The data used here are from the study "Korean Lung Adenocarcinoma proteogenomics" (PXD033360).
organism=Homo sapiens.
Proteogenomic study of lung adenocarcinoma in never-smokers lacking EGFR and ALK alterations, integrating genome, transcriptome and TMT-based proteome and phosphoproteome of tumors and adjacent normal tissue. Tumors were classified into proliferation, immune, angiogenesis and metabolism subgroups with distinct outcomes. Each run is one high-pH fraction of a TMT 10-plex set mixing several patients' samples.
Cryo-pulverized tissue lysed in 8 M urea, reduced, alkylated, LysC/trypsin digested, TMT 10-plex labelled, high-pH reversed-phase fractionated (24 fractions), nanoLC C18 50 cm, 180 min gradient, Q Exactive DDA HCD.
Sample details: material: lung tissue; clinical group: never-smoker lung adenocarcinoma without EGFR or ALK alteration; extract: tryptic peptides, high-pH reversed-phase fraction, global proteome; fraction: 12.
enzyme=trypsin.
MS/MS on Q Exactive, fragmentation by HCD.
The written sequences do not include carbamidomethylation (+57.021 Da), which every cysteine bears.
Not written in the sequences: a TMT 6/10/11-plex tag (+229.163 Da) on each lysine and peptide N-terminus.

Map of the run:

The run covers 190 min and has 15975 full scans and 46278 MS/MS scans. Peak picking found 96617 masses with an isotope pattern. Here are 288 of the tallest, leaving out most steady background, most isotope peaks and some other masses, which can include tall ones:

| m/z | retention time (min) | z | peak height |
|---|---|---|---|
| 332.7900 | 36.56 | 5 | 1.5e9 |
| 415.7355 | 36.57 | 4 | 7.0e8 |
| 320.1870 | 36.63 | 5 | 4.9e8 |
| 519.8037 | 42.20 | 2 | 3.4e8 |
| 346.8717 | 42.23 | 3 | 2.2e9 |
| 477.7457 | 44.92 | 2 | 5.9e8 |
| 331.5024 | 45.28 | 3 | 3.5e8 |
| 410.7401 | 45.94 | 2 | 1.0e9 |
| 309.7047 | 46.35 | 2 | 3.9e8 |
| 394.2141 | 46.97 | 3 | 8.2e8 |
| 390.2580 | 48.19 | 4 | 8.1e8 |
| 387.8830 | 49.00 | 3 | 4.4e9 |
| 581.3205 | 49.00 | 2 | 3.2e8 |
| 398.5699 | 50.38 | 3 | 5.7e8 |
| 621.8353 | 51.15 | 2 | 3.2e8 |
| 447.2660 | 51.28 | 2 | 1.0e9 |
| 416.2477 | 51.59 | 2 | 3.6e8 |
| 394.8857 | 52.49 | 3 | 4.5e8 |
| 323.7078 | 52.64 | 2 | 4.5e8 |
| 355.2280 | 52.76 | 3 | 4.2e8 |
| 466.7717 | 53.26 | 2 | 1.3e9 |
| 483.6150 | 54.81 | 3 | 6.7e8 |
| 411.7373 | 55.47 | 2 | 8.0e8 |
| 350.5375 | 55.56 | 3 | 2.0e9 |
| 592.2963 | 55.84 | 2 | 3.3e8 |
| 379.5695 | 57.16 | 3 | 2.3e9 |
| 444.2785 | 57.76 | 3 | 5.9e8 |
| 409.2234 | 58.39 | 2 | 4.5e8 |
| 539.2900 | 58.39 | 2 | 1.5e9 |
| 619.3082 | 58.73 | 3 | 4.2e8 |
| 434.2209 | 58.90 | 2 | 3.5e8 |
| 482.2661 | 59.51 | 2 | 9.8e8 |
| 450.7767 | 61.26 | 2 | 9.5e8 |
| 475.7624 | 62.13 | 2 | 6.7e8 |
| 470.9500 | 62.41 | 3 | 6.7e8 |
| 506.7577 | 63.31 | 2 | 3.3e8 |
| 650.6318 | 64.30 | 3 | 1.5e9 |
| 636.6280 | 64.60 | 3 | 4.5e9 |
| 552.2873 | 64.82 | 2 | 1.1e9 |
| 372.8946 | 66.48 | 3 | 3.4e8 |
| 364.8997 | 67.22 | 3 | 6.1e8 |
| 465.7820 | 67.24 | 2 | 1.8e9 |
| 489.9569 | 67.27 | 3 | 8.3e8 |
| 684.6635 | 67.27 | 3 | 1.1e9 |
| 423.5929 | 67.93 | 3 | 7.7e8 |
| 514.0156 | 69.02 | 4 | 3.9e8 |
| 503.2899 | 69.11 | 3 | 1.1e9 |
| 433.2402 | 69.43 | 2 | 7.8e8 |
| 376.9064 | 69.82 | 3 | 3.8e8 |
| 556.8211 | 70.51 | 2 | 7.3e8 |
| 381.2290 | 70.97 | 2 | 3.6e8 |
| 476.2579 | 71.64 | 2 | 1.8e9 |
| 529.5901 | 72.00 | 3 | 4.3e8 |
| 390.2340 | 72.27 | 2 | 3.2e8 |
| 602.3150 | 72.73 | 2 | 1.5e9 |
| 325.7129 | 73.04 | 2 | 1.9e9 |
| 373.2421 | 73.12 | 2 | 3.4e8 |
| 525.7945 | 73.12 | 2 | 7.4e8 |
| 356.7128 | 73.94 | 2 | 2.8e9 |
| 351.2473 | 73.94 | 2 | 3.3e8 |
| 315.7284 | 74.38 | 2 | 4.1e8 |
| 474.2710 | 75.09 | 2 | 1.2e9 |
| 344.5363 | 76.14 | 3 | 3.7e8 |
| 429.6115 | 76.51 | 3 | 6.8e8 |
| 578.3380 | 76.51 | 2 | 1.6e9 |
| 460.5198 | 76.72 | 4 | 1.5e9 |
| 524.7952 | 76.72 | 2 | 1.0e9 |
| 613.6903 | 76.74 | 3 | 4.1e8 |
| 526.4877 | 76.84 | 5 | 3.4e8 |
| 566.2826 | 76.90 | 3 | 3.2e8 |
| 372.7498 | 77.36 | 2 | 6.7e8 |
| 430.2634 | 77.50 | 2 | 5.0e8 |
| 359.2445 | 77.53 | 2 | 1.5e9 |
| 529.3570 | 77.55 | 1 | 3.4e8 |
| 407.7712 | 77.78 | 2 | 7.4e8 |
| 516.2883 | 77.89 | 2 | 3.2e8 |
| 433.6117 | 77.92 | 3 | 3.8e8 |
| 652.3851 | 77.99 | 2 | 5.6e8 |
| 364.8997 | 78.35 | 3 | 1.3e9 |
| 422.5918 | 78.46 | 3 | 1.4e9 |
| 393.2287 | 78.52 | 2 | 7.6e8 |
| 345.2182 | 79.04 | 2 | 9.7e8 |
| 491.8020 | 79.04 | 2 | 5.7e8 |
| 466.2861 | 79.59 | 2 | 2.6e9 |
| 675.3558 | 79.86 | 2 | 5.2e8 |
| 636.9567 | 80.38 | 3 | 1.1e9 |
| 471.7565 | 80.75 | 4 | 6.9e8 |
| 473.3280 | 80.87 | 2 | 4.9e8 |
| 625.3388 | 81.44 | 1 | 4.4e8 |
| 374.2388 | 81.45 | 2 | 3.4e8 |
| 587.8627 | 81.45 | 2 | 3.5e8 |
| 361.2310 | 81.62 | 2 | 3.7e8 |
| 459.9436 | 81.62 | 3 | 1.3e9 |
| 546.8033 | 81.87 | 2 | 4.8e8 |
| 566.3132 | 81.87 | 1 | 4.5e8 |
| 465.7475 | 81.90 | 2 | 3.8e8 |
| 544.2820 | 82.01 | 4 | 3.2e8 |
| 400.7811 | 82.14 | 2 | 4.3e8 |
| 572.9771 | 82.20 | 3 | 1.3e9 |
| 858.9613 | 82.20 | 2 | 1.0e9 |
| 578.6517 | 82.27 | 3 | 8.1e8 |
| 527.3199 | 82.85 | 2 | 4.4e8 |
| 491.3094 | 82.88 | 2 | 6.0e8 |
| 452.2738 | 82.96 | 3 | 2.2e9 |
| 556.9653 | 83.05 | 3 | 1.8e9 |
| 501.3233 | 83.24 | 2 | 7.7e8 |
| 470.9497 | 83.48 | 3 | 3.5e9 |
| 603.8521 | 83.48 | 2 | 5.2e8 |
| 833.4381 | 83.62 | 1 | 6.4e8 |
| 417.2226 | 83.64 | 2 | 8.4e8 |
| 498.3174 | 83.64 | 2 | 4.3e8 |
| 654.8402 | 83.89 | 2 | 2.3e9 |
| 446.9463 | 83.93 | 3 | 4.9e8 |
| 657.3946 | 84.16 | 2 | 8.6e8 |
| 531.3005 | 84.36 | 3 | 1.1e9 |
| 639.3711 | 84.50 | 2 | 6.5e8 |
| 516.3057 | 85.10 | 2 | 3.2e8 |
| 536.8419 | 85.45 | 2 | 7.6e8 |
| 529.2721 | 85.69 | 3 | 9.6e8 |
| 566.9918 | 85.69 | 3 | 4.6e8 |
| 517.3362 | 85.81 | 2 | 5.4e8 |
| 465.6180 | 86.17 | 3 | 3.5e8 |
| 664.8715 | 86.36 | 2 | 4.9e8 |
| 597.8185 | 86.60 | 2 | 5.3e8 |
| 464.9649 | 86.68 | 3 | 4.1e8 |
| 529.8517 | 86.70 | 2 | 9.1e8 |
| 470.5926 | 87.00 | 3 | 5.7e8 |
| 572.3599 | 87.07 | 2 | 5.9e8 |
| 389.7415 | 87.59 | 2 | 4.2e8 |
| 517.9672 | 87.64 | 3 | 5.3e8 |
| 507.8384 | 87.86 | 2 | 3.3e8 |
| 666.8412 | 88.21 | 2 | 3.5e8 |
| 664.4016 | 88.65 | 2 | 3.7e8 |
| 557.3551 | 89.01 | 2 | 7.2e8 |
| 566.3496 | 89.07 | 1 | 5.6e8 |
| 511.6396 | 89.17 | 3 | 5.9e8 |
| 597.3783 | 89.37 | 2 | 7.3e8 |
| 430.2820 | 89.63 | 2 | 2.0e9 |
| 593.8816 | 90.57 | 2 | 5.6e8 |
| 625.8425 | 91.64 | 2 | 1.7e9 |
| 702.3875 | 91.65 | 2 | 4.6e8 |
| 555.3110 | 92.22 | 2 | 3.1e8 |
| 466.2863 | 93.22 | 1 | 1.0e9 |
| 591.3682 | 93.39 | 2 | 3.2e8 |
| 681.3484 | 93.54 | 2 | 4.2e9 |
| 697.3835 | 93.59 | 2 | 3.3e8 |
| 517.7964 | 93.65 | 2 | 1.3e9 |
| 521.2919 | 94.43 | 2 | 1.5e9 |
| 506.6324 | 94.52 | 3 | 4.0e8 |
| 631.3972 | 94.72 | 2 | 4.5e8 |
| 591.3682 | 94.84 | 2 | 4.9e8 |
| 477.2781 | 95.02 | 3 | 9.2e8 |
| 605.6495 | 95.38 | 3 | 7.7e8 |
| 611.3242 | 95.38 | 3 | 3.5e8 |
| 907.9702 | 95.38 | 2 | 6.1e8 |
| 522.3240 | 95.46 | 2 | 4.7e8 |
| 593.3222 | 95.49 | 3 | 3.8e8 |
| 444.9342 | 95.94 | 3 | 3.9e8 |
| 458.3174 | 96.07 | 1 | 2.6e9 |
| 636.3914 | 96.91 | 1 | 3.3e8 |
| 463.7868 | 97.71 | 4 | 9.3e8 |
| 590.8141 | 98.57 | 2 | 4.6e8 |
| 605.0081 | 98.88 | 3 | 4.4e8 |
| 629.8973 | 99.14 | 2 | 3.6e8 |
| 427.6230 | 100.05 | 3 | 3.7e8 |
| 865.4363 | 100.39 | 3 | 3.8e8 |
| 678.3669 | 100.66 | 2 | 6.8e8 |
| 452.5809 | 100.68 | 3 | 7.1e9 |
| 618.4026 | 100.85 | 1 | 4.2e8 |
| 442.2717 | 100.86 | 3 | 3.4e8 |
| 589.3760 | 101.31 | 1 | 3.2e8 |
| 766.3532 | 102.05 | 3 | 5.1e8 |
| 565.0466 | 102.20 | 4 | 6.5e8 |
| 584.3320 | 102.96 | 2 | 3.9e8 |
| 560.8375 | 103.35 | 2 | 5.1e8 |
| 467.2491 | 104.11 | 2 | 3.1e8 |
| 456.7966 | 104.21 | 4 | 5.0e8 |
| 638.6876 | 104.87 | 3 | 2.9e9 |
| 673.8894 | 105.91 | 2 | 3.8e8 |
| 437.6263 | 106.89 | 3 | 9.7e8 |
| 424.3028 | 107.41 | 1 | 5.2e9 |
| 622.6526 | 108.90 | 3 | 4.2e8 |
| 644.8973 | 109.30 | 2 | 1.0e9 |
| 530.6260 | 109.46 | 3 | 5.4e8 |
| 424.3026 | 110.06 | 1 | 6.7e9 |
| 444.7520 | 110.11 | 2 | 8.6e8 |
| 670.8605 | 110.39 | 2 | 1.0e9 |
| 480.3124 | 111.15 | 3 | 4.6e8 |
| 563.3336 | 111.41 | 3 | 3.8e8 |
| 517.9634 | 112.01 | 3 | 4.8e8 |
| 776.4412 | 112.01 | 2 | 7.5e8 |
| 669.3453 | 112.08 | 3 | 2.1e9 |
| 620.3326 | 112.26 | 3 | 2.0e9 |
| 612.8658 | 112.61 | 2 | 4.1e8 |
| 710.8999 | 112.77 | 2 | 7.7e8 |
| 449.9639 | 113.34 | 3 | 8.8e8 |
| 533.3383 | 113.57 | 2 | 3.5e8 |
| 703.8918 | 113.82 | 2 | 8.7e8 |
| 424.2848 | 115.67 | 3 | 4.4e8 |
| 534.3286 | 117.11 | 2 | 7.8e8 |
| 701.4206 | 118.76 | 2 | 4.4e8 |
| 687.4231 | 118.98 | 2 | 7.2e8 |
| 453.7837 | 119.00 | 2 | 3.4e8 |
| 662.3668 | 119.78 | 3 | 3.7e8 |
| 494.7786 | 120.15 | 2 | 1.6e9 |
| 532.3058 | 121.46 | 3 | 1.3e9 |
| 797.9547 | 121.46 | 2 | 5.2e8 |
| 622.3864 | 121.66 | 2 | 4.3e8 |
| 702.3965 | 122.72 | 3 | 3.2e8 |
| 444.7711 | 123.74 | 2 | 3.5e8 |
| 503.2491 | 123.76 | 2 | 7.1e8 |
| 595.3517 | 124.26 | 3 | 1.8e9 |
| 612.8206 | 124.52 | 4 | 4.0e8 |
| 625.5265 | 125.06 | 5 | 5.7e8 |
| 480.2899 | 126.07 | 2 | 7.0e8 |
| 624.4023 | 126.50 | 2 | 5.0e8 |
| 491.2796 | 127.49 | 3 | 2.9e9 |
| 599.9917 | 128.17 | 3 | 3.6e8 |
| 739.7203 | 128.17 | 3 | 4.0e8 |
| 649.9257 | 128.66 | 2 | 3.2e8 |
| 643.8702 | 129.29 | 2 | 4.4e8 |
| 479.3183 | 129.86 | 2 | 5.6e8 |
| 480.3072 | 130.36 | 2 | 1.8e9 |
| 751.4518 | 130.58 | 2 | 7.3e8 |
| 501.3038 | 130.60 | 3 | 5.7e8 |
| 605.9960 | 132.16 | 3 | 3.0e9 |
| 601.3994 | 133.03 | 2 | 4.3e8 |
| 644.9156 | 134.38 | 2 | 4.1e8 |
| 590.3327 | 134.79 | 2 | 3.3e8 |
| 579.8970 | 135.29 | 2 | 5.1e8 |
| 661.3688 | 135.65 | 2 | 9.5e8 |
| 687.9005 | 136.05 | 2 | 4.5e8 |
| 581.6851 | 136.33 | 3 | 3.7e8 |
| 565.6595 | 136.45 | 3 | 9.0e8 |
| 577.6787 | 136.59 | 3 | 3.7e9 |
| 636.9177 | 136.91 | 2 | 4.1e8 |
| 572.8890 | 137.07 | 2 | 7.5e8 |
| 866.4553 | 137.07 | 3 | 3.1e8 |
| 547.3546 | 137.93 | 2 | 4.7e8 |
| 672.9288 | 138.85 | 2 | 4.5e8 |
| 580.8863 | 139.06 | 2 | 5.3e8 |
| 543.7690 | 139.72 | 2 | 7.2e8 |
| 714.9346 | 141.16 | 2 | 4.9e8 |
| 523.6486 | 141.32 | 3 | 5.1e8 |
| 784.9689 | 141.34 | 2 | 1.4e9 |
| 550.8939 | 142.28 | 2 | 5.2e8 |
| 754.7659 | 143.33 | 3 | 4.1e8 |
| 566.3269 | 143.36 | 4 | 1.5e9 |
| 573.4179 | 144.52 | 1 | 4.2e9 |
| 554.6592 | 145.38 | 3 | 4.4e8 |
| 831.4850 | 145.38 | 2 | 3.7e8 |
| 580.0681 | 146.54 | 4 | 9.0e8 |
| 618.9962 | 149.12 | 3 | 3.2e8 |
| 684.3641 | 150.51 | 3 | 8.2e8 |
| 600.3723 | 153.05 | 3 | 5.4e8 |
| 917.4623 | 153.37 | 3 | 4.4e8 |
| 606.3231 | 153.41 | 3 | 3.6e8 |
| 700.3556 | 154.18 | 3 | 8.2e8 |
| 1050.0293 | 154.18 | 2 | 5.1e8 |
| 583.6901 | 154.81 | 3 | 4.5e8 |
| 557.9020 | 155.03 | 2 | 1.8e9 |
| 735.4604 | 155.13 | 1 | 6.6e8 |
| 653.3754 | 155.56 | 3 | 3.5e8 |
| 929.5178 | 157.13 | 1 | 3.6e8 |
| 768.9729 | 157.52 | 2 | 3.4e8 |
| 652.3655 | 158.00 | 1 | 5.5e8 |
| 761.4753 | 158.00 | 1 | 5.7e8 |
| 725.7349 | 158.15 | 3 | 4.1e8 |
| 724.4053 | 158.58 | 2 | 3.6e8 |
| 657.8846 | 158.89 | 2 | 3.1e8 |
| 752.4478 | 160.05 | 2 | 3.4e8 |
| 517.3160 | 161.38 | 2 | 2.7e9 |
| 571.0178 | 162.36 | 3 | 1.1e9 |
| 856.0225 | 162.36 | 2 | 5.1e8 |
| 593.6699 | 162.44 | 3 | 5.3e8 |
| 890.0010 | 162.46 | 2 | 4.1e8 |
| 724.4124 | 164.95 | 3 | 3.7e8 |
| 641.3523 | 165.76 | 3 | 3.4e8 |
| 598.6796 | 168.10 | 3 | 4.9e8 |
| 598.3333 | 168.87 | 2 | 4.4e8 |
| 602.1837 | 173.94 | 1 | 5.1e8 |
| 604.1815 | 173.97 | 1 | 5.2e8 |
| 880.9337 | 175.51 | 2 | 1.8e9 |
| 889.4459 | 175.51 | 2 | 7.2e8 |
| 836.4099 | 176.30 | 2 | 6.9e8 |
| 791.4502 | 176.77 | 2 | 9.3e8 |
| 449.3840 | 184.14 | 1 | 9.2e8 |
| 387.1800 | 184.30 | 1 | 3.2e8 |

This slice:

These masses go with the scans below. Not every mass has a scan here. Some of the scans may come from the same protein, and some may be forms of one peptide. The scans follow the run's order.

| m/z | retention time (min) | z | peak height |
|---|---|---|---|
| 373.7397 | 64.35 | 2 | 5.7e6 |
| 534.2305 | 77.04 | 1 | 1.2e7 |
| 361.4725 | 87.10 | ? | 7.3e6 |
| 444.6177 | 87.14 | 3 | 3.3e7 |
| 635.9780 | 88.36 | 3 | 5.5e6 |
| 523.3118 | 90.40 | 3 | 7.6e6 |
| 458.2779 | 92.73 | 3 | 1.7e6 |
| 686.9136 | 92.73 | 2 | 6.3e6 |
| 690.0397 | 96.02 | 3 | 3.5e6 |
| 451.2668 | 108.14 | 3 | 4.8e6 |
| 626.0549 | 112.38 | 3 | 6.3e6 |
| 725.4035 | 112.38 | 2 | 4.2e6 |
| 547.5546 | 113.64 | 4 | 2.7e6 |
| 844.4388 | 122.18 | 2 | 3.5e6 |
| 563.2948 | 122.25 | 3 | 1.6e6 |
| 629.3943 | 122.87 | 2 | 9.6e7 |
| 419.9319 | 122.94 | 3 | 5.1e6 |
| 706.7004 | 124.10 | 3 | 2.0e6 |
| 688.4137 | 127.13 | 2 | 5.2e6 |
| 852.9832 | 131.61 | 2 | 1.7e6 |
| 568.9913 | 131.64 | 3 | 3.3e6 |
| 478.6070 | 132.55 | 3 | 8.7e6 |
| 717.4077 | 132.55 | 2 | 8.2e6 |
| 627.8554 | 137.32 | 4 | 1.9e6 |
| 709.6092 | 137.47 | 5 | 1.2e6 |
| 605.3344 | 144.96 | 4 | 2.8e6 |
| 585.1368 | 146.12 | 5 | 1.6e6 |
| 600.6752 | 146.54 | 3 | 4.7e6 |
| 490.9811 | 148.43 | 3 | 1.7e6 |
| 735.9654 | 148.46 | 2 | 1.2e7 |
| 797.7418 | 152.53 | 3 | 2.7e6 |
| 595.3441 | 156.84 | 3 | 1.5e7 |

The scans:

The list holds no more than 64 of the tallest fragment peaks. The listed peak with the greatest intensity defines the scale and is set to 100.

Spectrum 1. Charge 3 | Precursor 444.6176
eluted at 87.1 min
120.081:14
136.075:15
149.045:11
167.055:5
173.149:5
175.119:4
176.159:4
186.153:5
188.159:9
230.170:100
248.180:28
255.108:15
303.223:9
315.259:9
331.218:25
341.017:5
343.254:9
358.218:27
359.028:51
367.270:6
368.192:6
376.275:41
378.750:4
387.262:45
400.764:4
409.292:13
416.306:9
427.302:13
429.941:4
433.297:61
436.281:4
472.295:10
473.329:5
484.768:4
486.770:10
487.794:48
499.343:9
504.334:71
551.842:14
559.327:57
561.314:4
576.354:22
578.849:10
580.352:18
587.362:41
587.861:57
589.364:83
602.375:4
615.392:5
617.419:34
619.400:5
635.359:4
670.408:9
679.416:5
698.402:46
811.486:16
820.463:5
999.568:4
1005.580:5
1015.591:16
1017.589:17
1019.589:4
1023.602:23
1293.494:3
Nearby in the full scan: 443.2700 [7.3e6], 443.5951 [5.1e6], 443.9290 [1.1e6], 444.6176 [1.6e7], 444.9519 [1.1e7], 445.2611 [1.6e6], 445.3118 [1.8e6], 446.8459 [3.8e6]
Peak annotations: no assignments
Interpretation: none found

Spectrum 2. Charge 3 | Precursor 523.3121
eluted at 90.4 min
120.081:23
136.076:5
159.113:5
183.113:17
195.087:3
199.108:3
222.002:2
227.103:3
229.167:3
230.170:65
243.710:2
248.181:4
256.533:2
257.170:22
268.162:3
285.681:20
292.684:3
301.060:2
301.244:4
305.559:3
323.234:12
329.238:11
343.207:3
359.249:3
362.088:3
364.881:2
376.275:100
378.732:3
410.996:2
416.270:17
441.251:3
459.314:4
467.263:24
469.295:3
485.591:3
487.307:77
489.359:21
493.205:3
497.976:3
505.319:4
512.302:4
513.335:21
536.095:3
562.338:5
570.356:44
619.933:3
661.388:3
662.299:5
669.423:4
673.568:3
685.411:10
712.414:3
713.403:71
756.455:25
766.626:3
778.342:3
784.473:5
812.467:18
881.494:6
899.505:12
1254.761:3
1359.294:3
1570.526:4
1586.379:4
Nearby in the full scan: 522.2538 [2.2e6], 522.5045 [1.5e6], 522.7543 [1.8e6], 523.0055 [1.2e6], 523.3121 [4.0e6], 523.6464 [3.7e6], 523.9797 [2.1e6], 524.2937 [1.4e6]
Peak annotations: 376.275 is y1; 513.335 is y2; 257.170 is y2++; 570.356 is y3; 285.681 is y3++; 669.423 is y4; 756.455 is y5; 378.732 is y5++; 329.238 is b1; 416.270 is b2; 487.307 is b3; 713.403 is b5; 812.467 is b6; 899.505 is b7; 359.249 is y1-NH3; 469.295 is b3-H2O; 881.494 is b7-H2O; 301.244 is a1; 459.314 is a3; 685.411 is a5; 784.473 is a6; 195.087 is int. GH; 199.108 is int. PE-CO; 227.103 is int. PE; 230.170 is intact tag
Interpretation: VSAPEVSVGHK [99%]

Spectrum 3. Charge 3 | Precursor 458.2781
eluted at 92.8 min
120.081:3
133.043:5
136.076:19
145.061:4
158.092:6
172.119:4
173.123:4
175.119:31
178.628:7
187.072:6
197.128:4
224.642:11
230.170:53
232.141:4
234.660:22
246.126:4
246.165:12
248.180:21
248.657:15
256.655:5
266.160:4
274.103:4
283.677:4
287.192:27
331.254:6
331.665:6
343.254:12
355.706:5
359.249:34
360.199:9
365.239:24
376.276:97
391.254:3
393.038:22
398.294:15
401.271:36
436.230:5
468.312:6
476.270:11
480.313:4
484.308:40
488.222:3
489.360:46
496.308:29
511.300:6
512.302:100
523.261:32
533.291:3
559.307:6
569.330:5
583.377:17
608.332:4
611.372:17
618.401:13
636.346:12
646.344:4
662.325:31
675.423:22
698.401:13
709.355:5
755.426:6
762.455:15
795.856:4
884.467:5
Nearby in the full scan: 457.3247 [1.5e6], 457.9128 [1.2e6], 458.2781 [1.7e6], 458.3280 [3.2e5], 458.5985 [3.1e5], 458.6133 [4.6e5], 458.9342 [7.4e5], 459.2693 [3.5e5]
Peak annotations: 376.276 is y1; 489.360 is y2; 618.401 is y3; 675.423 is y4; 762.455 is y5; 287.192 is b1; 512.302 is b3; 611.372 is b4; 698.401 is b5; 755.426 is b6; 884.467 is b7; 359.249 is y1-NH3; 484.308 is a3; 583.377 is a4; 145.061 is int. SG; 187.072 is int. GE; 274.103 is int. SGE; 230.170 is intact tag
Interpretation: GPQVSGELK [99%]

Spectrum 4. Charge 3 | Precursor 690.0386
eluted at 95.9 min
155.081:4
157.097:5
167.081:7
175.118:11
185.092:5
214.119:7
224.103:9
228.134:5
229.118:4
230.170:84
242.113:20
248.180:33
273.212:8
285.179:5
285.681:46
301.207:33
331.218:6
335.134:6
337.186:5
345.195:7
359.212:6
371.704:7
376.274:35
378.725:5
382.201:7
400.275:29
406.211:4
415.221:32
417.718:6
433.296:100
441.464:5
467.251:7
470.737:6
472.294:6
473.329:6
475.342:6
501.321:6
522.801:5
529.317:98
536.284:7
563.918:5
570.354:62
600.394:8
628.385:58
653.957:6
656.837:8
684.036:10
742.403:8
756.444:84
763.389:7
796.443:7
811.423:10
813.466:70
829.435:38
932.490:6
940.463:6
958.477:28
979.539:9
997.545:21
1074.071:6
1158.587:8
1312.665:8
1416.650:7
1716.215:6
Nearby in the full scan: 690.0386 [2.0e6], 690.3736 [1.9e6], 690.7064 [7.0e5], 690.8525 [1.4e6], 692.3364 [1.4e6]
Peak annotations: 376.274 is y1; 433.296 is y2; 570.354 is y3; 285.681 is y3++; 742.403 is y5; 371.704 is y5++; 829.435 is y6; 415.221 is y6++; 958.477 is y7; 536.284 is y8++; 1158.587 is y9; 1312.665 is y11; 656.837 is y11++; 301.207 is b1; 400.275 is b2; 529.317 is b3; 628.385 is b4; 756.444 is b5; 813.466 is b6; 997.545 is b8; 811.423 is y6-H2O; 940.463 is y7-H2O; 470.737 is y7-H2O++; 796.443 is b6-NH3; 979.539 is b8-H2O; 273.212 is a1; 501.321 is a3; 600.394 is a4; 684.036 is precursor-H2O+++; 155.081 is int. GP; 157.097 is int. PS-CO; 167.081 is int. PS-H2O; 185.092 is int. PS; 224.103 is int. GPS-H2O; 228.134 is int. VQ; 229.118 is int. VE; 242.113 is int. GPS; 230.170 is intact tag
Interpretation: AVEVQGPSLESGDHGK [99%]

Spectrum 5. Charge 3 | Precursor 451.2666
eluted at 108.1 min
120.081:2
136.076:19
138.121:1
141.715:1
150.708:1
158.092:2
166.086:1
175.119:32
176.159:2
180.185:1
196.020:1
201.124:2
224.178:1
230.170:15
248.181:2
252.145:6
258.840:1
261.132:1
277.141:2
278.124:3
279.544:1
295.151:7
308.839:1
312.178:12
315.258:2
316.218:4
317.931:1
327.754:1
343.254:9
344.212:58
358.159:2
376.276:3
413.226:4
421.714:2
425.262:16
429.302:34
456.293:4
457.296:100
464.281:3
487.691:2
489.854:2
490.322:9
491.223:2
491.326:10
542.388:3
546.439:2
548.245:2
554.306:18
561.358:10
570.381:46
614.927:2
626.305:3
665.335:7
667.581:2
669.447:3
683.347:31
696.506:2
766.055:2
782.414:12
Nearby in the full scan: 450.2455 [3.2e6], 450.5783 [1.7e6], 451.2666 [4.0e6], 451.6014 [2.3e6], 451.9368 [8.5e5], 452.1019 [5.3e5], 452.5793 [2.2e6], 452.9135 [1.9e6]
Peak annotations: 175.119 is y1; 312.178 is y2; 425.262 is y3; 554.306 is y4; 683.347 is y5; 782.414 is y6; 344.212 is b1; 457.296 is b2; 570.381 is b3; 669.447 is b4; 158.092 is y1-NH3; 295.151 is y2-NH3; 665.335 is y5-H2O; 316.218 is a1; 429.302 is a2; 542.388 is a3; 358.159 is int. VEE; 230.170 is intact tag
Interpretation: NLLVEEIHR [99%]

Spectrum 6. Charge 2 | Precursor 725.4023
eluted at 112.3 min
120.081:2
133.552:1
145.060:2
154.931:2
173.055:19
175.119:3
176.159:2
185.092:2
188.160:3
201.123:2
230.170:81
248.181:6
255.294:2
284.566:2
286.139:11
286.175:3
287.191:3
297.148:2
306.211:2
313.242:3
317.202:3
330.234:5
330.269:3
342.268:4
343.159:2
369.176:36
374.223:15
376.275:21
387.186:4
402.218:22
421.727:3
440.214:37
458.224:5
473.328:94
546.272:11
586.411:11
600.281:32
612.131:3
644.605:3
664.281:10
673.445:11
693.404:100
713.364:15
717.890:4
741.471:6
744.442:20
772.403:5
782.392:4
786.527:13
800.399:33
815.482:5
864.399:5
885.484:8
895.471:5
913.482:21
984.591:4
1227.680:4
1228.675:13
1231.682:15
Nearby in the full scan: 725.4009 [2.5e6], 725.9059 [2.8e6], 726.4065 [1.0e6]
Peak annotations: 376.275 is y1; 473.328 is y2; 586.411 is y3; 673.445 is y4; 786.527 is y5; 287.191 is b1; 402.218 is b2; 664.281 is b4; 864.399 is b6; 984.591 is y7-CH4SO; 600.281 is b4-CH4SO; 713.364 is b5-CH4SO; 800.399 is b6-CH4SO; 913.482 is b7-CH4SO; 374.223 is a2; 693.404 is precursor-CH4SO++; 230.170 is intact tag
Interpretation: GDM[Oxidation]DISLPK [99%]

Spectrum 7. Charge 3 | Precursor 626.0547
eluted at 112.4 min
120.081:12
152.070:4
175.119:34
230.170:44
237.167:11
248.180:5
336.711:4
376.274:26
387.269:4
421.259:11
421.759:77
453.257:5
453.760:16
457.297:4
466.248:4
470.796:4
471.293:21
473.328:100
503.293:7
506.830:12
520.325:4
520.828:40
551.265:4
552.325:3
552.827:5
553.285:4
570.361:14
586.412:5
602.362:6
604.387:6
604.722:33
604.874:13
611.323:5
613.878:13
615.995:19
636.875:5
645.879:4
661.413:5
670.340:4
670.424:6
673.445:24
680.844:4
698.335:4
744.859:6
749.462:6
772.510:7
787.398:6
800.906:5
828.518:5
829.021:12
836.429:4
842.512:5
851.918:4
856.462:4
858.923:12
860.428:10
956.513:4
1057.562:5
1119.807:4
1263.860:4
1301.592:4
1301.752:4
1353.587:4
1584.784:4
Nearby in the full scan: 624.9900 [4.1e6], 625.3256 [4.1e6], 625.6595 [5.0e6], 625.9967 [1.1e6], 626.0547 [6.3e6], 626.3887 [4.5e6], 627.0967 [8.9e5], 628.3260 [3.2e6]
Peak annotations: 376.274 is y1; 473.328 is y2; 237.167 is y2++; 586.412 is y3; 673.445 is y4; 772.510 is y5; 453.760 is b4++; 503.293 is b5++; 552.827 is b6++; 602.362 is b7++; 645.879 is b8++; 842.512 is b4-CH4SO; 636.875 is b8-H2O++; 604.722 is precursor-CH4SO+++; 230.170 is intact tag
Interpretation: M[Oxidation]KGDVVVSLPK [99%]

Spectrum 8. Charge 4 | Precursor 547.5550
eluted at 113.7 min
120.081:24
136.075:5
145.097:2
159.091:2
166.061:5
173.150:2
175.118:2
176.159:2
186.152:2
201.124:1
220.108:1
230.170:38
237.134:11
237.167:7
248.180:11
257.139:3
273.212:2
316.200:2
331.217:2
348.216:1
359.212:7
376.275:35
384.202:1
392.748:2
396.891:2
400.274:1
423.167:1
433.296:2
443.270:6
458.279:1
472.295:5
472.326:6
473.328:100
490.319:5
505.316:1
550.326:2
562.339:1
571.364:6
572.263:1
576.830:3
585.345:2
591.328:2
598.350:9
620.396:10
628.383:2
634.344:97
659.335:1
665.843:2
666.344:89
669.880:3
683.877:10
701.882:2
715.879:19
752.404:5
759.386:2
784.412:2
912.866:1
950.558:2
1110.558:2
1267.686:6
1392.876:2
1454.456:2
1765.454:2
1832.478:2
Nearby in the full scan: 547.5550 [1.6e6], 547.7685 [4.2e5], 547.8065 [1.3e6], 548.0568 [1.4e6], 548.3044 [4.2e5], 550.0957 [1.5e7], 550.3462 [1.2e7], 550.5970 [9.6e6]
Peak annotations: 376.275 is y1; 473.328 is y2; 237.167 is y2++; 620.396 is y3; 359.212 is b1; 472.295 is b2; 571.364 is b3; 628.383 is b4; 392.748 is b5++; 666.344 is b10++; 715.879 is b11++; 784.412 is b12++; 1267.686 is b10-CH4SO; 331.217 is a1; 237.134 is int. VH; 384.202 is int. VHF; 120.081 is imm F; 230.170 is intact tag
Interpretation: ELVGREM[Oxidation]GVDVHFPK [99%]

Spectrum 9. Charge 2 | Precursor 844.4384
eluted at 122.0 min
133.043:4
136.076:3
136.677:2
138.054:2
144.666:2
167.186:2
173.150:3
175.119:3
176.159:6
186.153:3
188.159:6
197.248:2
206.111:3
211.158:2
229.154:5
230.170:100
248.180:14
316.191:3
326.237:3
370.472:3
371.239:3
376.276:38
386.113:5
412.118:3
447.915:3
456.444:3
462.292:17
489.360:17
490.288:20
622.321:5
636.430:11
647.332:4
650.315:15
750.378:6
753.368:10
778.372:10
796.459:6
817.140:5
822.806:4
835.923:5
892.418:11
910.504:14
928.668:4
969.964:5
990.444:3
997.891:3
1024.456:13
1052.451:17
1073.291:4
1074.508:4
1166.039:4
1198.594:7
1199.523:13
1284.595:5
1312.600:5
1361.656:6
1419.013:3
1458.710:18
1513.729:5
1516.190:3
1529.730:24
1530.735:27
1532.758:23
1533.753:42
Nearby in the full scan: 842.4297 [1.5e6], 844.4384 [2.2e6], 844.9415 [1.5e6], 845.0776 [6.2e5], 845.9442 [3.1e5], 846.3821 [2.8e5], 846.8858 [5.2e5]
Peak annotations: 376.276 is y1; 489.360 is y2; 636.430 is y3; 796.459 is y4; 910.504 is y5; 1198.594 is y7; 1361.656 is y8; 490.288 is b2; 650.315 is b3; 778.372 is b4; 892.418 is b5; 1052.451 is b6; 1199.523 is b7; 1312.600 is b8; 462.292 is a2; 622.321 is a3; 750.378 is a4; 1024.456 is a6; 835.923 is precursor-NH3++; 133.043 is imm C(cam); 136.076 is imm Y; 230.170 is intact tag
Interpretation: PYCQNCFLK [99%]

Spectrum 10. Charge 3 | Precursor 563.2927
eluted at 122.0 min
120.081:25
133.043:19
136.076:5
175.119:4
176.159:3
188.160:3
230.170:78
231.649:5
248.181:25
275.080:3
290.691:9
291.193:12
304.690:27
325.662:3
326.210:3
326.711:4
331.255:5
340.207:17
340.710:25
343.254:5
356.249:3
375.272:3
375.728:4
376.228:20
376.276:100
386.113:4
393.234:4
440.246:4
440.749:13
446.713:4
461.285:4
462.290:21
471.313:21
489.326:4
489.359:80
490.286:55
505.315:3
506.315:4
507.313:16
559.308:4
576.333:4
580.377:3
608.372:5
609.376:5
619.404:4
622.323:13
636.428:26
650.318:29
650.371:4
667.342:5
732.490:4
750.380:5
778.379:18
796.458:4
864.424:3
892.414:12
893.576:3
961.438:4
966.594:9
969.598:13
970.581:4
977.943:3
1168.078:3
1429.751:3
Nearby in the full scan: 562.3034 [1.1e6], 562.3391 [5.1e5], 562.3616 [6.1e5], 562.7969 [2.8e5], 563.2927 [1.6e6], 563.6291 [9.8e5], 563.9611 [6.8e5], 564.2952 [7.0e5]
Same neutral mass as scan 9, in a different charge state and at about the same time. Shared peaks include that scan's b2, b3, b4, b5, y1, y2, y3 and y4.
Peak annotations: 376.276 is y1; 489.359 is y2; 636.428 is y3; 796.458 is y4; 490.286 is b2; 650.318 is b3; 778.379 is b4; 892.414 is b5; 619.404 is y3-NH3; 462.290 is a2; 622.323 is a3; 750.380 is a4; 864.424 is a5; 275.080 is int. NC; 120.081 is imm F; 133.043 is imm C(cam); 136.076 is imm Y; 230.170 is intact tag
Interpretation: PYCQNCFLK [99%]

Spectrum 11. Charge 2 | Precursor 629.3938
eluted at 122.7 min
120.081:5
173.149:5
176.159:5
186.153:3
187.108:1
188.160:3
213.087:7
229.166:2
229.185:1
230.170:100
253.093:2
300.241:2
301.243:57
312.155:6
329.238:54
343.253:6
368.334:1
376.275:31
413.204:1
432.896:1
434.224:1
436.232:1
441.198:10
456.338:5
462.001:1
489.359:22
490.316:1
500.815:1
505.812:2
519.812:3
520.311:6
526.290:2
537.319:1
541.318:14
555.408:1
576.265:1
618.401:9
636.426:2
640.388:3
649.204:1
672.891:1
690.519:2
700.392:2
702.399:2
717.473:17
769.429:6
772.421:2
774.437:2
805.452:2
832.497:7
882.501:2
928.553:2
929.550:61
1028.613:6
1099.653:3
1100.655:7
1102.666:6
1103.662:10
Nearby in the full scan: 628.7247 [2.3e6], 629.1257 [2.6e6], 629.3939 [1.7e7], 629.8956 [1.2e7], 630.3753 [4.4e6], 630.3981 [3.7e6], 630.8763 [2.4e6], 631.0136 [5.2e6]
Peak annotations: 376.275 is y1; 489.359 is y2; 618.401 is y3; 717.473 is y4; 832.497 is y5; 929.550 is y6; 329.238 is b1; 541.318 is b3; 640.388 is b4; 769.429 is b5; 301.243 is a1; 213.087 is int. PD; 312.155 is int. PDV; 441.198 is int. PDVE; 230.170 is intact tag
Interpretation: VPDVELK [50%]; or VPDVEIK [50%]
Mass alone cannot separate the I and L versions.

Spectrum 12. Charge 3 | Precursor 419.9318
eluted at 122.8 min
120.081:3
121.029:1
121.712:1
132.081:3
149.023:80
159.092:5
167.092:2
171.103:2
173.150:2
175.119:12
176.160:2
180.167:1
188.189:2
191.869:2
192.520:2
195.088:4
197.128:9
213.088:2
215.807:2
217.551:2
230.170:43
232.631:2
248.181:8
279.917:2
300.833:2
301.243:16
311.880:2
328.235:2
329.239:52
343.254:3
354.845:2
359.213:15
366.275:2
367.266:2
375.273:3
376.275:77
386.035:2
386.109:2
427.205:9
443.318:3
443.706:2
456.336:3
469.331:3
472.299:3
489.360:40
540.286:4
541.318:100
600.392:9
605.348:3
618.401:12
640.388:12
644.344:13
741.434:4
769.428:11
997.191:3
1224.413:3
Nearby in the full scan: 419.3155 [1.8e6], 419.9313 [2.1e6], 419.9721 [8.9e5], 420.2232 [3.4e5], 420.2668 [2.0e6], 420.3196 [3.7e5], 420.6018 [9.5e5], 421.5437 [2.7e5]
Peak annotations: 376.275 is y1; 489.360 is y2; 618.401 is y3; 329.239 is b1; 541.318 is b3; 640.388 is b4; 769.428 is b5; 600.392 is y3-H2O; 301.243 is a1; 741.434 is a5; 213.088 is int. PD; 230.170 is intact tag
Interpretation: VPDVELK [50%]; or VPDVEIK [45%]
Mass alone cannot separate the I and L versions.

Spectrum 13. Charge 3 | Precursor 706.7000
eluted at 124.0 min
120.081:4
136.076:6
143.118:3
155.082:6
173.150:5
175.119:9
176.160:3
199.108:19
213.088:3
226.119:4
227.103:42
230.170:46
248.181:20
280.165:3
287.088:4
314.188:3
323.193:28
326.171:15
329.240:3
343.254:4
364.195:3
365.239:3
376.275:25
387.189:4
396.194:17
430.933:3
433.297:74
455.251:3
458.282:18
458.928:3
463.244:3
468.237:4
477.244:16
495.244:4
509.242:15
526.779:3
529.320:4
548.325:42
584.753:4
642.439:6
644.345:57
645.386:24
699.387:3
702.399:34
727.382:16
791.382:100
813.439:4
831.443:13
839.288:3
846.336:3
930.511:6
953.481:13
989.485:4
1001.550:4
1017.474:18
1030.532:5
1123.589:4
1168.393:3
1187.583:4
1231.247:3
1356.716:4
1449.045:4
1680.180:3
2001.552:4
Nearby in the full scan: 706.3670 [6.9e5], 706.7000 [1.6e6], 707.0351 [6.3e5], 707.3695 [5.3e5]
Peak annotations: 376.275 is y1; 433.297 is y2; 548.325 is y3; 323.193 is y4++; 702.399 is y5; 831.443 is y6; 930.511 is y7; 1001.550 is y8; 343.254 is b1; 458.282 is b2; 529.320 is b3; 644.345 is b4; 791.382 is b5; 1017.474 is b7; 1187.583 is b9; 813.439 is y6-H2O; 727.382 is b5-CH4SO; 953.481 is b7-CH4SO; 1123.589 is b9-CH4SO; 989.485 is a7; 155.082 is int. GP; 199.108 is int. PE-CO; 213.088 is int. PN[Deamidated]; 227.103 is int. PE; 326.171 is int. PEV; 230.170 is intact tag
Interpretation: LDADM[Oxidation]PEVAVEGPN[Deamidated]GK isolated at M+1 [90%]

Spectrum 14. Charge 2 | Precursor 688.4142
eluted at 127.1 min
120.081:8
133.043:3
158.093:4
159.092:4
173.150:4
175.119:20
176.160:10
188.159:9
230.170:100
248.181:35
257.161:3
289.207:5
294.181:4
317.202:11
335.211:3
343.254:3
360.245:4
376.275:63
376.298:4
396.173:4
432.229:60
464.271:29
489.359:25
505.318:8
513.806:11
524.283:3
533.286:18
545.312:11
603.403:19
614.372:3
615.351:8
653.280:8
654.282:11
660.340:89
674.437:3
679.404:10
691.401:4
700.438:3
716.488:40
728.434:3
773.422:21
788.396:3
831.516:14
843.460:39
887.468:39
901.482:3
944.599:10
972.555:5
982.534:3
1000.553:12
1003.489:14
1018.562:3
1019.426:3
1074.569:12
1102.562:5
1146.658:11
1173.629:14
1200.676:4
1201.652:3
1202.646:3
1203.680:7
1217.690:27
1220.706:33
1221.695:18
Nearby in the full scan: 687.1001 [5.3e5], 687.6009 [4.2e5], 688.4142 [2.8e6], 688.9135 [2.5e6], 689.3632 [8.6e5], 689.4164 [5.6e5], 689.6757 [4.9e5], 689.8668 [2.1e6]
Peak annotations: 376.275 is y1; 489.359 is y2; 603.403 is y3; 716.488 is y4; 831.516 is y5; 944.599 is y6; 317.202 is b1; 432.229 is b2; 545.312 is b3; 660.340 is b4; 773.422 is b5; 887.468 is b6; 1000.553 is b7; 982.534 is b7-H2O; 289.207 is a1; 972.555 is a7; 679.404 is precursor-H2O++; 230.170 is intact tag
Interpretation: SDIDLNLK [99%]

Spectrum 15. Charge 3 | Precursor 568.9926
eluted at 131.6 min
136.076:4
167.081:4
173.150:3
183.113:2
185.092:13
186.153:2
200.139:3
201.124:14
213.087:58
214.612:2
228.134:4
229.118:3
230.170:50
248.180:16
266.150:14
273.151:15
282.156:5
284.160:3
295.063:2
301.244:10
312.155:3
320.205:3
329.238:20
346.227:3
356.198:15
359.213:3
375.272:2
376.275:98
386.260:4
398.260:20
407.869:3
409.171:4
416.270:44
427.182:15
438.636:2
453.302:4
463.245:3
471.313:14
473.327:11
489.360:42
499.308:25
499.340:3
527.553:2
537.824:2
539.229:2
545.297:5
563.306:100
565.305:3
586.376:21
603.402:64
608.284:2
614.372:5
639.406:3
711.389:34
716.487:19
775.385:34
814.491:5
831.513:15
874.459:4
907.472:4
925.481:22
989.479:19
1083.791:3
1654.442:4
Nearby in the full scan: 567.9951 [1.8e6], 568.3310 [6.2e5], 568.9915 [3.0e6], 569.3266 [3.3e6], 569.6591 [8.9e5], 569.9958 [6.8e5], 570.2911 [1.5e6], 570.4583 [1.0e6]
Peak annotations: 376.275 is y1; 489.360 is y2; 603.402 is y3; 716.487 is y4; 831.513 is y5; 329.238 is b1; 416.270 is b2; 563.306 is b3; 775.385 is b5; 874.459 is b6; 989.479 is b7; 586.376 is y3-NH3; 814.491 is y5-NH3; 398.260 is b2-H2O; 499.308 is b3-CH4SO; 545.297 is b3-H2O; 711.389 is b5-CH4SO; 925.481 is b7-CH4SO; 301.244 is a1; 185.092 is int. PD-CO; 200.139 is int. LN-CO; 201.124 is int. DL-CO; 213.087 is int. PD; 228.134 is int. LN; 229.118 is int. DL; 312.155 is int. PDV; 427.182 is int. PDVD; 230.170 is intact tag
Interpretation: VSM[Oxidation]PDVDLNLK [99%]

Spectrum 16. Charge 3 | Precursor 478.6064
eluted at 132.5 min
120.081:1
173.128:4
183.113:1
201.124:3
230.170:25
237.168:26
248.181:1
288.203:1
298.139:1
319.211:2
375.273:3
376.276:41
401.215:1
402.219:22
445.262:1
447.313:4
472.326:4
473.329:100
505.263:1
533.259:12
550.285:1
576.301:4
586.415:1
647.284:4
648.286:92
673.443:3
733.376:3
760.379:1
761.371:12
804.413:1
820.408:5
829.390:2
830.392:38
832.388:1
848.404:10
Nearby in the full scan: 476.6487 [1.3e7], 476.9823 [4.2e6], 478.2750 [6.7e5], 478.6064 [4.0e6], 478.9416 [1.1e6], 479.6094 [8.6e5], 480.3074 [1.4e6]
Against scan 6, this peptide measures about 15.99 Da lighter. Recurring here: that scan's b2, y1, y2, y3 and y4. Shifted by that mass: scan 6's b4 to 648.286, b6 to 848.404.
Peak annotations: 376.276 is y1; 473.329 is y2; 237.168 is y2++; 586.415 is y3; 673.443 is y4; 402.219 is b2; 533.259 is b3; 648.286 is b4; 761.371 is b5; 848.404 is b6; 830.392 is b6-H2O; 505.263 is a3; 733.376 is a5; 820.408 is a6; 173.128 is int. IS-CO; 183.113 is int. IS-H2O; 201.124 is int. IS; 230.170 is intact tag
Interpretation: GDMDISLPK [99%]

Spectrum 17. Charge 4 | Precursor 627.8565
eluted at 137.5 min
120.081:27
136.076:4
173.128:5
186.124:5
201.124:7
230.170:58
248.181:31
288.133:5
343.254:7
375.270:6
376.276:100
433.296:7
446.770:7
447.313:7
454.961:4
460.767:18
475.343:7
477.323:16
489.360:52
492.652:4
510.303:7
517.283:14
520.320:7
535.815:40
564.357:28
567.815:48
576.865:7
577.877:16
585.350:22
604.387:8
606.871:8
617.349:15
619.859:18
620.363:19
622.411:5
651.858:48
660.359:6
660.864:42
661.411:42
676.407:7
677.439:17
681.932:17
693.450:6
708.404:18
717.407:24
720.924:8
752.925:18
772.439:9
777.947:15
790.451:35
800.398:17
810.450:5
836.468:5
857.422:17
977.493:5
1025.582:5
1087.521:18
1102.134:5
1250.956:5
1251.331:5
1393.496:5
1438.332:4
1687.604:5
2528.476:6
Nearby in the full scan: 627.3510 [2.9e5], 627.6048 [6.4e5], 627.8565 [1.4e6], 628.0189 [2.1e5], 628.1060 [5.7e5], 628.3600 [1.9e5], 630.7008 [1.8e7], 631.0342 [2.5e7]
Peak annotations: 376.276 is y1; 489.360 is y2; 604.387 is y3; 661.411 is y4; 790.451 is y5; 460.767 is b4++; 510.303 is b5++; 567.815 is b6++; 617.349 is b7++; 660.864 is b8++; 717.407 is b9++; 752.925 is b10++; 772.439 is y5-H2O; 651.858 is b8-H2O++; 708.404 is b9-H2O++; 836.468 is precursor+++; 173.128 is int. SL-CO; 201.124 is int. SL; 230.170 is intact tag
Interpretation: M[Oxidation]KGEVDVSLANVEGDLK isolated at M+1 [98%]

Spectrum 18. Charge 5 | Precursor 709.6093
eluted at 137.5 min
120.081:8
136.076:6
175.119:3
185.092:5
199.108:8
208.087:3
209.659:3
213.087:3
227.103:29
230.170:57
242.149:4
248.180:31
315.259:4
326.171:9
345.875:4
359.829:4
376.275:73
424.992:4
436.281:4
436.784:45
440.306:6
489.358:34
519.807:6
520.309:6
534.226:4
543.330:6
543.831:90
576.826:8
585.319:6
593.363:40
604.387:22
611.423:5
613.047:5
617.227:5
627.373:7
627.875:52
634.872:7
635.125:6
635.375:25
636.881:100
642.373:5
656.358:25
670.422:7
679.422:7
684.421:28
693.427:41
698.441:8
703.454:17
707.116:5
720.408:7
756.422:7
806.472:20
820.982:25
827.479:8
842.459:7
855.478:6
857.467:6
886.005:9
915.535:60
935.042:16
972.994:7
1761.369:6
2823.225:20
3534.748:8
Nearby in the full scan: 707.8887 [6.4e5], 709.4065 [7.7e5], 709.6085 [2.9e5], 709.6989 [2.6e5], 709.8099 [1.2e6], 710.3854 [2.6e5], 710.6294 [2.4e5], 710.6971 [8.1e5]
Peak annotations: 376.275 is y1; 489.358 is y2; 604.387 is y3; 703.454 is y4; 915.535 is y6; 436.784 is b4++; 543.831 is b6++; 593.363 is b7++; 636.881 is b8++; 693.427 is b9++; 806.472 is b11++; 627.875 is b8-H2O++; 684.421 is b9-H2O++; 315.259 is a1; 185.092 is int. PD-CO; 199.108 is int. PE-CO; 213.087 is int. PD; 227.103 is int. PE; 326.171 is int. PEV; 230.170 is intact tag
Interpretation: LKGDVDVSLPEVEGEM[Oxidation]KVPDVDIK [90%]

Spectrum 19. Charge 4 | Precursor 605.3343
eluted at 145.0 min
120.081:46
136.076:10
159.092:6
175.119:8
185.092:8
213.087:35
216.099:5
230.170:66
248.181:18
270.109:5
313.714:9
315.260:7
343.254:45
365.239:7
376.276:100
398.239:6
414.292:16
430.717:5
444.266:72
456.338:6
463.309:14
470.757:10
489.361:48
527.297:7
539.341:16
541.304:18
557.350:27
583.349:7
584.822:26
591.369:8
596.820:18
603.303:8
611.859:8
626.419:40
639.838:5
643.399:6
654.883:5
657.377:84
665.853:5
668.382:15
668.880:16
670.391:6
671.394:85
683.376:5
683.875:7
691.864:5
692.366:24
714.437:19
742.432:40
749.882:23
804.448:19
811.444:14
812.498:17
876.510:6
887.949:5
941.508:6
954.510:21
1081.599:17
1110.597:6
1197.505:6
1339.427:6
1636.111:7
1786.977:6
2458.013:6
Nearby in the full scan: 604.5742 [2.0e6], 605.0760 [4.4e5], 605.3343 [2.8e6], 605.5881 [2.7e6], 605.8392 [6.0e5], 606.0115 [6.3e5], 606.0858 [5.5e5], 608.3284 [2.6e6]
Peak annotations: 376.276 is y1; 489.361 is y2; 626.419 is y3; 313.714 is y3++; 812.498 is y4; 1081.599 is y7; 541.304 is y7++; 683.376 is y10++; 444.266 is b2; 557.350 is b3; 671.394 is b4; 742.432 is b5; 954.510 is b7; 1110.597 is b9; 398.239 is y4-NH3++; 596.820 is y8-NH3++; 539.341 is b3-H2O; 643.399 is a4; 714.437 is a5; 185.092 is int. PD-CO; 213.087 is int. PD; 270.109 is int. GPD; 159.092 is imm W; 230.170 is intact tag; 683.875 is y10++ 13C
Interpretation: VDINAPDVGVQGPDWHLK [99%]

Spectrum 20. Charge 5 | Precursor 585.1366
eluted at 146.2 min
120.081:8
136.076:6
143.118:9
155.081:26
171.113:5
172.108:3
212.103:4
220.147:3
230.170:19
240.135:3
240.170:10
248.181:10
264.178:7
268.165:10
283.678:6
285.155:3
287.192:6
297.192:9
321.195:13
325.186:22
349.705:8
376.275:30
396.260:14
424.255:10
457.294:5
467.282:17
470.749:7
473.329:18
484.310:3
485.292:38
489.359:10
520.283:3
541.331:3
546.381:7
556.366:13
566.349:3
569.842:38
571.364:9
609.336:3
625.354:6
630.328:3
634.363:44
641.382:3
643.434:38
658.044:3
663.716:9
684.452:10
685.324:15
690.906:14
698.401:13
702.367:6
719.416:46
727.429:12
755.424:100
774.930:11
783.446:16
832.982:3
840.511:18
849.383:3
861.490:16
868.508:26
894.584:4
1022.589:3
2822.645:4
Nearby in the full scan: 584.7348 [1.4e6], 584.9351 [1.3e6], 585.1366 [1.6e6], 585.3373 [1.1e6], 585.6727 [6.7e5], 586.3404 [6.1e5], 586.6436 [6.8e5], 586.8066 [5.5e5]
Peak annotations: 376.275 is y1; 489.359 is y2; 546.381 is y3; 643.434 is y4; 287.192 is b1; 485.292 is b3; 641.382 is b5; 698.401 is b6; 755.424 is b7; 868.508 is b8; 1022.589 is b10; 467.282 is b3-H2O; 566.349 is b4-H2O; 457.294 is a3; 727.429 is a7; 840.511 is a8; 268.165 is int. GLP; 285.155 is int. GVQ; 325.186 is int. GGLP; 424.255 is int. PGIGV; 230.170 is intact tag
Interpretation: GPTVGGGLPGIGVQGLEGNLQM[Oxidation]PGIK isolated at M+1 [75%]; or GPTVGGGLP[Oxidation]GIGVQGLEGNLQMPGIK isolated at M+1 [10%]
These differ only in where the modification sits.

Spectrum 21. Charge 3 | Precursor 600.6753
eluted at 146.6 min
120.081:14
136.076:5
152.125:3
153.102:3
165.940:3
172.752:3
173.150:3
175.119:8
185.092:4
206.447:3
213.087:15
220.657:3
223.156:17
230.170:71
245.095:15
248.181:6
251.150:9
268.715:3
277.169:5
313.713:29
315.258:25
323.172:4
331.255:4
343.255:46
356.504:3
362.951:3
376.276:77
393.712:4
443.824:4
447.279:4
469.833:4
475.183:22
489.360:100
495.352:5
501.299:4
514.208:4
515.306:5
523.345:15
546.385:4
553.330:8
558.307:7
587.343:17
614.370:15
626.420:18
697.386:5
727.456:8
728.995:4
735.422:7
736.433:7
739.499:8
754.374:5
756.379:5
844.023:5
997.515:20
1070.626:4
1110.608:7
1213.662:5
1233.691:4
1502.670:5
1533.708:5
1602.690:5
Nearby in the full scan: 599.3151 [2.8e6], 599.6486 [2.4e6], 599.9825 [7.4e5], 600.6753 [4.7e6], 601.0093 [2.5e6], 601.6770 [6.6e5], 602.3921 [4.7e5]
Peak annotations: 376.276 is y1; 489.360 is y2; 626.420 is y3; 313.713 is y3++; 739.499 is y4; 501.299 is y6++; 343.255 is b1; 587.343 is b3; 523.345 is b3-CH4SO; 735.422 is b5-CH4SO; 997.515 is b7-CH4SO; 1110.608 is b8-CH4SO; 315.258 is a1; 185.092 is int. PD-CO; 213.087 is int. PD; 223.156 is int. LH-CO; 245.095 is int. PM[Oxidation]; 251.150 is int. LH; 475.183 is int. PDFD; 120.081 is imm F; 230.170 is intact tag
Interpretation: IPM[Oxidation]PDFDLHLK [99%]

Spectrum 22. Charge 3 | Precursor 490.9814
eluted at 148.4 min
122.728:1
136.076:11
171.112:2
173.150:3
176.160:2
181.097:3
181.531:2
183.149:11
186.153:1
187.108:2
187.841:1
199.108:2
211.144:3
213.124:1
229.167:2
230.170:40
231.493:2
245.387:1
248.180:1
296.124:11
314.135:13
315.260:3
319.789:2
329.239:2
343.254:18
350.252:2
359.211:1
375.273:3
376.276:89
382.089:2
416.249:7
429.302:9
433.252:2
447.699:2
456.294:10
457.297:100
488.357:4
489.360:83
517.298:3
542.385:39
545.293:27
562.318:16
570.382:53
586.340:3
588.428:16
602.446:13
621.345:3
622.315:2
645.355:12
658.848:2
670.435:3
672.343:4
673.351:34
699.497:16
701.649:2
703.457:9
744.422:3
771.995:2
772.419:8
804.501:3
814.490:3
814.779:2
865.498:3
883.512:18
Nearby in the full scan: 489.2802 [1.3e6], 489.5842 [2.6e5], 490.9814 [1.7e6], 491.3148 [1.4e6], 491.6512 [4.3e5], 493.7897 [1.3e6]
Peak annotations: 376.276 is y1; 489.360 is y2; 588.428 is y3; 703.457 is y4; 804.501 is y5; 343.254 is b1; 457.297 is b2; 570.382 is b3; 883.512 is b6; 865.498 is b6-H2O; 315.260 is a1; 429.302 is a2; 542.385 is a3; 171.112 is int. PT-CO; 181.097 is int. PT-H2O; 183.149 is int. IP-CO; 199.108 is int. PT; 211.144 is int. IP; 296.124 is int. PTD-H2O; 314.135 is int. PTD; 230.170 is intact tag
Interpretation: LNIPTDVLK [99%]

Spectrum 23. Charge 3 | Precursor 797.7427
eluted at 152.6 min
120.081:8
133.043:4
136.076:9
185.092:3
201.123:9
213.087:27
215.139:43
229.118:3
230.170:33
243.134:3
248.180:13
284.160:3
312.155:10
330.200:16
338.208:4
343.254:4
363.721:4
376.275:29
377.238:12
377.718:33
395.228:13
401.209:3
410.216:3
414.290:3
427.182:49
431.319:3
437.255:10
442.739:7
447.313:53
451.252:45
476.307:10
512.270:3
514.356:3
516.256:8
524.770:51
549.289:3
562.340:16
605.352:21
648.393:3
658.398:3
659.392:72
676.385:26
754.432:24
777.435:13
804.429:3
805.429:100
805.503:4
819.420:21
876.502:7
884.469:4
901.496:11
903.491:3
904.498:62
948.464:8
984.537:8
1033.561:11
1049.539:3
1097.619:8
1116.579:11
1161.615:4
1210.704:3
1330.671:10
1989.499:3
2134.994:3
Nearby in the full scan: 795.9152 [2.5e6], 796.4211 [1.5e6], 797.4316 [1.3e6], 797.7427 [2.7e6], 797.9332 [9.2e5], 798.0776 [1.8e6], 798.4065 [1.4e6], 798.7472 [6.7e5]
Peak annotations: 376.275 is y1; 447.313 is y2; 562.340 is y3; 659.392 is y4; 330.200 is y4++; 819.420 is y5; 410.216 is y5++; 948.464 is y6; 377.238 is b1; 476.307 is b2; 605.352 is b3; 676.385 is b4; 805.429 is b5; 904.498 is b6; 1116.579 is b8; 1330.671 is b10; 401.209 is y5-H2O++; 648.393 is a4; 777.435 is a5; 876.502 is a6; 185.092 is int. PD-CO; 201.123 is int. VE-CO; 213.087 is int. PD; 215.139 is int. LE-CO; 229.118 is int. VE; 243.134 is int. LE; 312.155 is int. VPD; 427.182 is int. PDVD; 120.081 is imm F; 133.043 is imm C(cam); 230.170 is intact tag
Interpretation: FVEAEVPDVDLECPDAK [99%]

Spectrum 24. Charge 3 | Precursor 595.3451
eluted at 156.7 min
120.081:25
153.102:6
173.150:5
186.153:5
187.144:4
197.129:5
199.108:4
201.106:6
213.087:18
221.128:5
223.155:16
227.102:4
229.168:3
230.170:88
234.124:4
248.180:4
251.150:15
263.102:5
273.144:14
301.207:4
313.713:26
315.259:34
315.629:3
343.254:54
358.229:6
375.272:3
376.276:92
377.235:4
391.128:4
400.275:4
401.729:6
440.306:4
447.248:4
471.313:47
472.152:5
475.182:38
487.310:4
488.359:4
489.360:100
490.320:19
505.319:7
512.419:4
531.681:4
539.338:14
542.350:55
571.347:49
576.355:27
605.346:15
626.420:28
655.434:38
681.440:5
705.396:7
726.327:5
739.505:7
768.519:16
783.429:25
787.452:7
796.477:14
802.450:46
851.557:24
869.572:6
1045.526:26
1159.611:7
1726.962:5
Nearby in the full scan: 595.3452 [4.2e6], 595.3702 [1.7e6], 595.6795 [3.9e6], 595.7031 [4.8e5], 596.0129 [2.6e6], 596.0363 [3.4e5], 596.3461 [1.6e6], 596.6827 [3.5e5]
Compared with scan 21, this peptide measures about 15.99 Da lighter. Recurring here: scan 21's b1, y1, y2, y3, y3++ and y4. Shifted by that mass: that scan's b3 to 571.347.
Peak annotations: 376.276 is y1; 489.360 is y2; 626.420 is y3; 313.713 is y3++; 739.505 is y4; 343.254 is b1; 440.306 is b2; 571.347 is b3; 783.429 is b5; 1045.526 is b7; 315.259 is a1; 213.087 is int. PD; 223.155 is int. LH-CO; 251.150 is int. LH; 263.102 is int. DF; 475.182 is int. PDFD; 120.081 is imm F; 230.170 is intact tag
Interpretation: IPMPDFDLHLK [99%]
Likely interfering peptide: AVAALLTIPEAEK, charge 3, m/z 595.37; its peaks: 400.275 is b2; 471.313 is b3; 505.319 is y2; 542.350 is b4; 576.355 is y3; 655.434 is b5; 705.396 is y4; 768.519 is b6; 802.450 is y5; 869.572 is b7

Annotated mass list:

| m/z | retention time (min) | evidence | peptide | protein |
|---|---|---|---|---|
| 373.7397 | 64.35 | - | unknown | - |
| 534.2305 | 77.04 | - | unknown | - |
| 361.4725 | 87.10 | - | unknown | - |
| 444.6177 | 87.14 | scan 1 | unknown | - |
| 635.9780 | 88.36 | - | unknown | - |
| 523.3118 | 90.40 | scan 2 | VSAPEVSVGHK | AHNAK |
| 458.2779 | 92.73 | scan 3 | GPQVSGELK | AHNAK |
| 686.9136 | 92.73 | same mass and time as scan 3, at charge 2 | GPQVSGELK | AHNAK |
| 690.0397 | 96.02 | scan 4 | AVEVQGPSLESGDHGK | AHNAK |
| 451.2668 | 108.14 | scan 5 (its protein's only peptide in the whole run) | NLLVEEIHR | ABRACL (rests on one peptide) |
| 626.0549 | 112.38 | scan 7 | M[Oxidation]KGDVVVSLPK | AHNAK |
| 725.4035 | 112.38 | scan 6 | GDM[Oxidation]DISLPK | AHNAK |
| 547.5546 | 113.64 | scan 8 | ELVGREM[Oxidation]GVDVHFPK | AHNAK |
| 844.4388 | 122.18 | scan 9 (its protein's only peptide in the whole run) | PYCQNCFLK | PXN (rests on one peptide) |
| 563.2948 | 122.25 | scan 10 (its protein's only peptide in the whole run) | PYCQNCFLK | PXN (rests on one peptide) |
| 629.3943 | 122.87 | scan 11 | VPDVELK (I or L uncertain) | AHNAK |
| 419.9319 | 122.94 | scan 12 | VPDVELK (I or L uncertain) | AHNAK |
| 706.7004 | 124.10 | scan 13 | LDADM[Oxidation]PEVAVEGPN[Deamidated]GK isolated at M+1 | AHNAK |
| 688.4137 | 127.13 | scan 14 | SDIDLNLK | AHNAK |
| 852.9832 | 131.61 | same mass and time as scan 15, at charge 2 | VSM[Oxidation]PDVDLNLK | AHNAK |
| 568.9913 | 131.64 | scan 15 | VSM[Oxidation]PDVDLNLK | AHNAK |
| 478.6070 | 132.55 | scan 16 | GDMDISLPK | AHNAK |
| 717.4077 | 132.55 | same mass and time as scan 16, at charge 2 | GDMDISLPK | AHNAK |
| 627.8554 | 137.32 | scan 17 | M[Oxidation]KGEVDVSLANVEGDLK isolated at M+1 | AHNAK |
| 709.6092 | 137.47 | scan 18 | LKGDVDVSLPEVEGEM[Oxidation]KVPDVDIK | AHNAK |
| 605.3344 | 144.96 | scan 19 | VDINAPDVGVQGPDWHLK | AHNAK |
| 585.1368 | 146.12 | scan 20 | GPTVGGGLPGIGVQGLEGNLQM[Oxidation]PGIK isolated at M+1 (site uncertain) | AHNAK |
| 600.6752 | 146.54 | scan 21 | IPM[Oxidation]PDFDLHLK | AHNAK |
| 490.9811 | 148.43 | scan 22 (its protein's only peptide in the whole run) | LNIPTDVLK | ERAP2 (rests on one peptide) |
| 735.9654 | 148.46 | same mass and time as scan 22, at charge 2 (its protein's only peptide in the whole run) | LNIPTDVLK | ERAP2 (rests on one peptide) |
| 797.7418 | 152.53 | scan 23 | FVEAEVPDVDLECPDAK | AHNAK |
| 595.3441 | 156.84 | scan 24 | IPMPDFDLHLK | AHNAK |

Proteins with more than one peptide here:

- Scans 2, 3, 4, 6, 7, 8, 11, 12, 13, 14, 15, 16, 17, 18, 19, 20, 21, 23 and 24: 16 peptides of Neuroblast differentiation-associated protein AHNAK (AHNAK, Q09666). These scans cover residues 288-303, 331-341, 849-855, 1337-1360, 1781-1791, 1821-1837, 2353-2368, 2620-2637, 2963-2973, 3233-3249, 3685-3695, 4522-4529, 4609-4617, 5426-5434, 5473-5498 and 5672-5686 of its 5890 residues.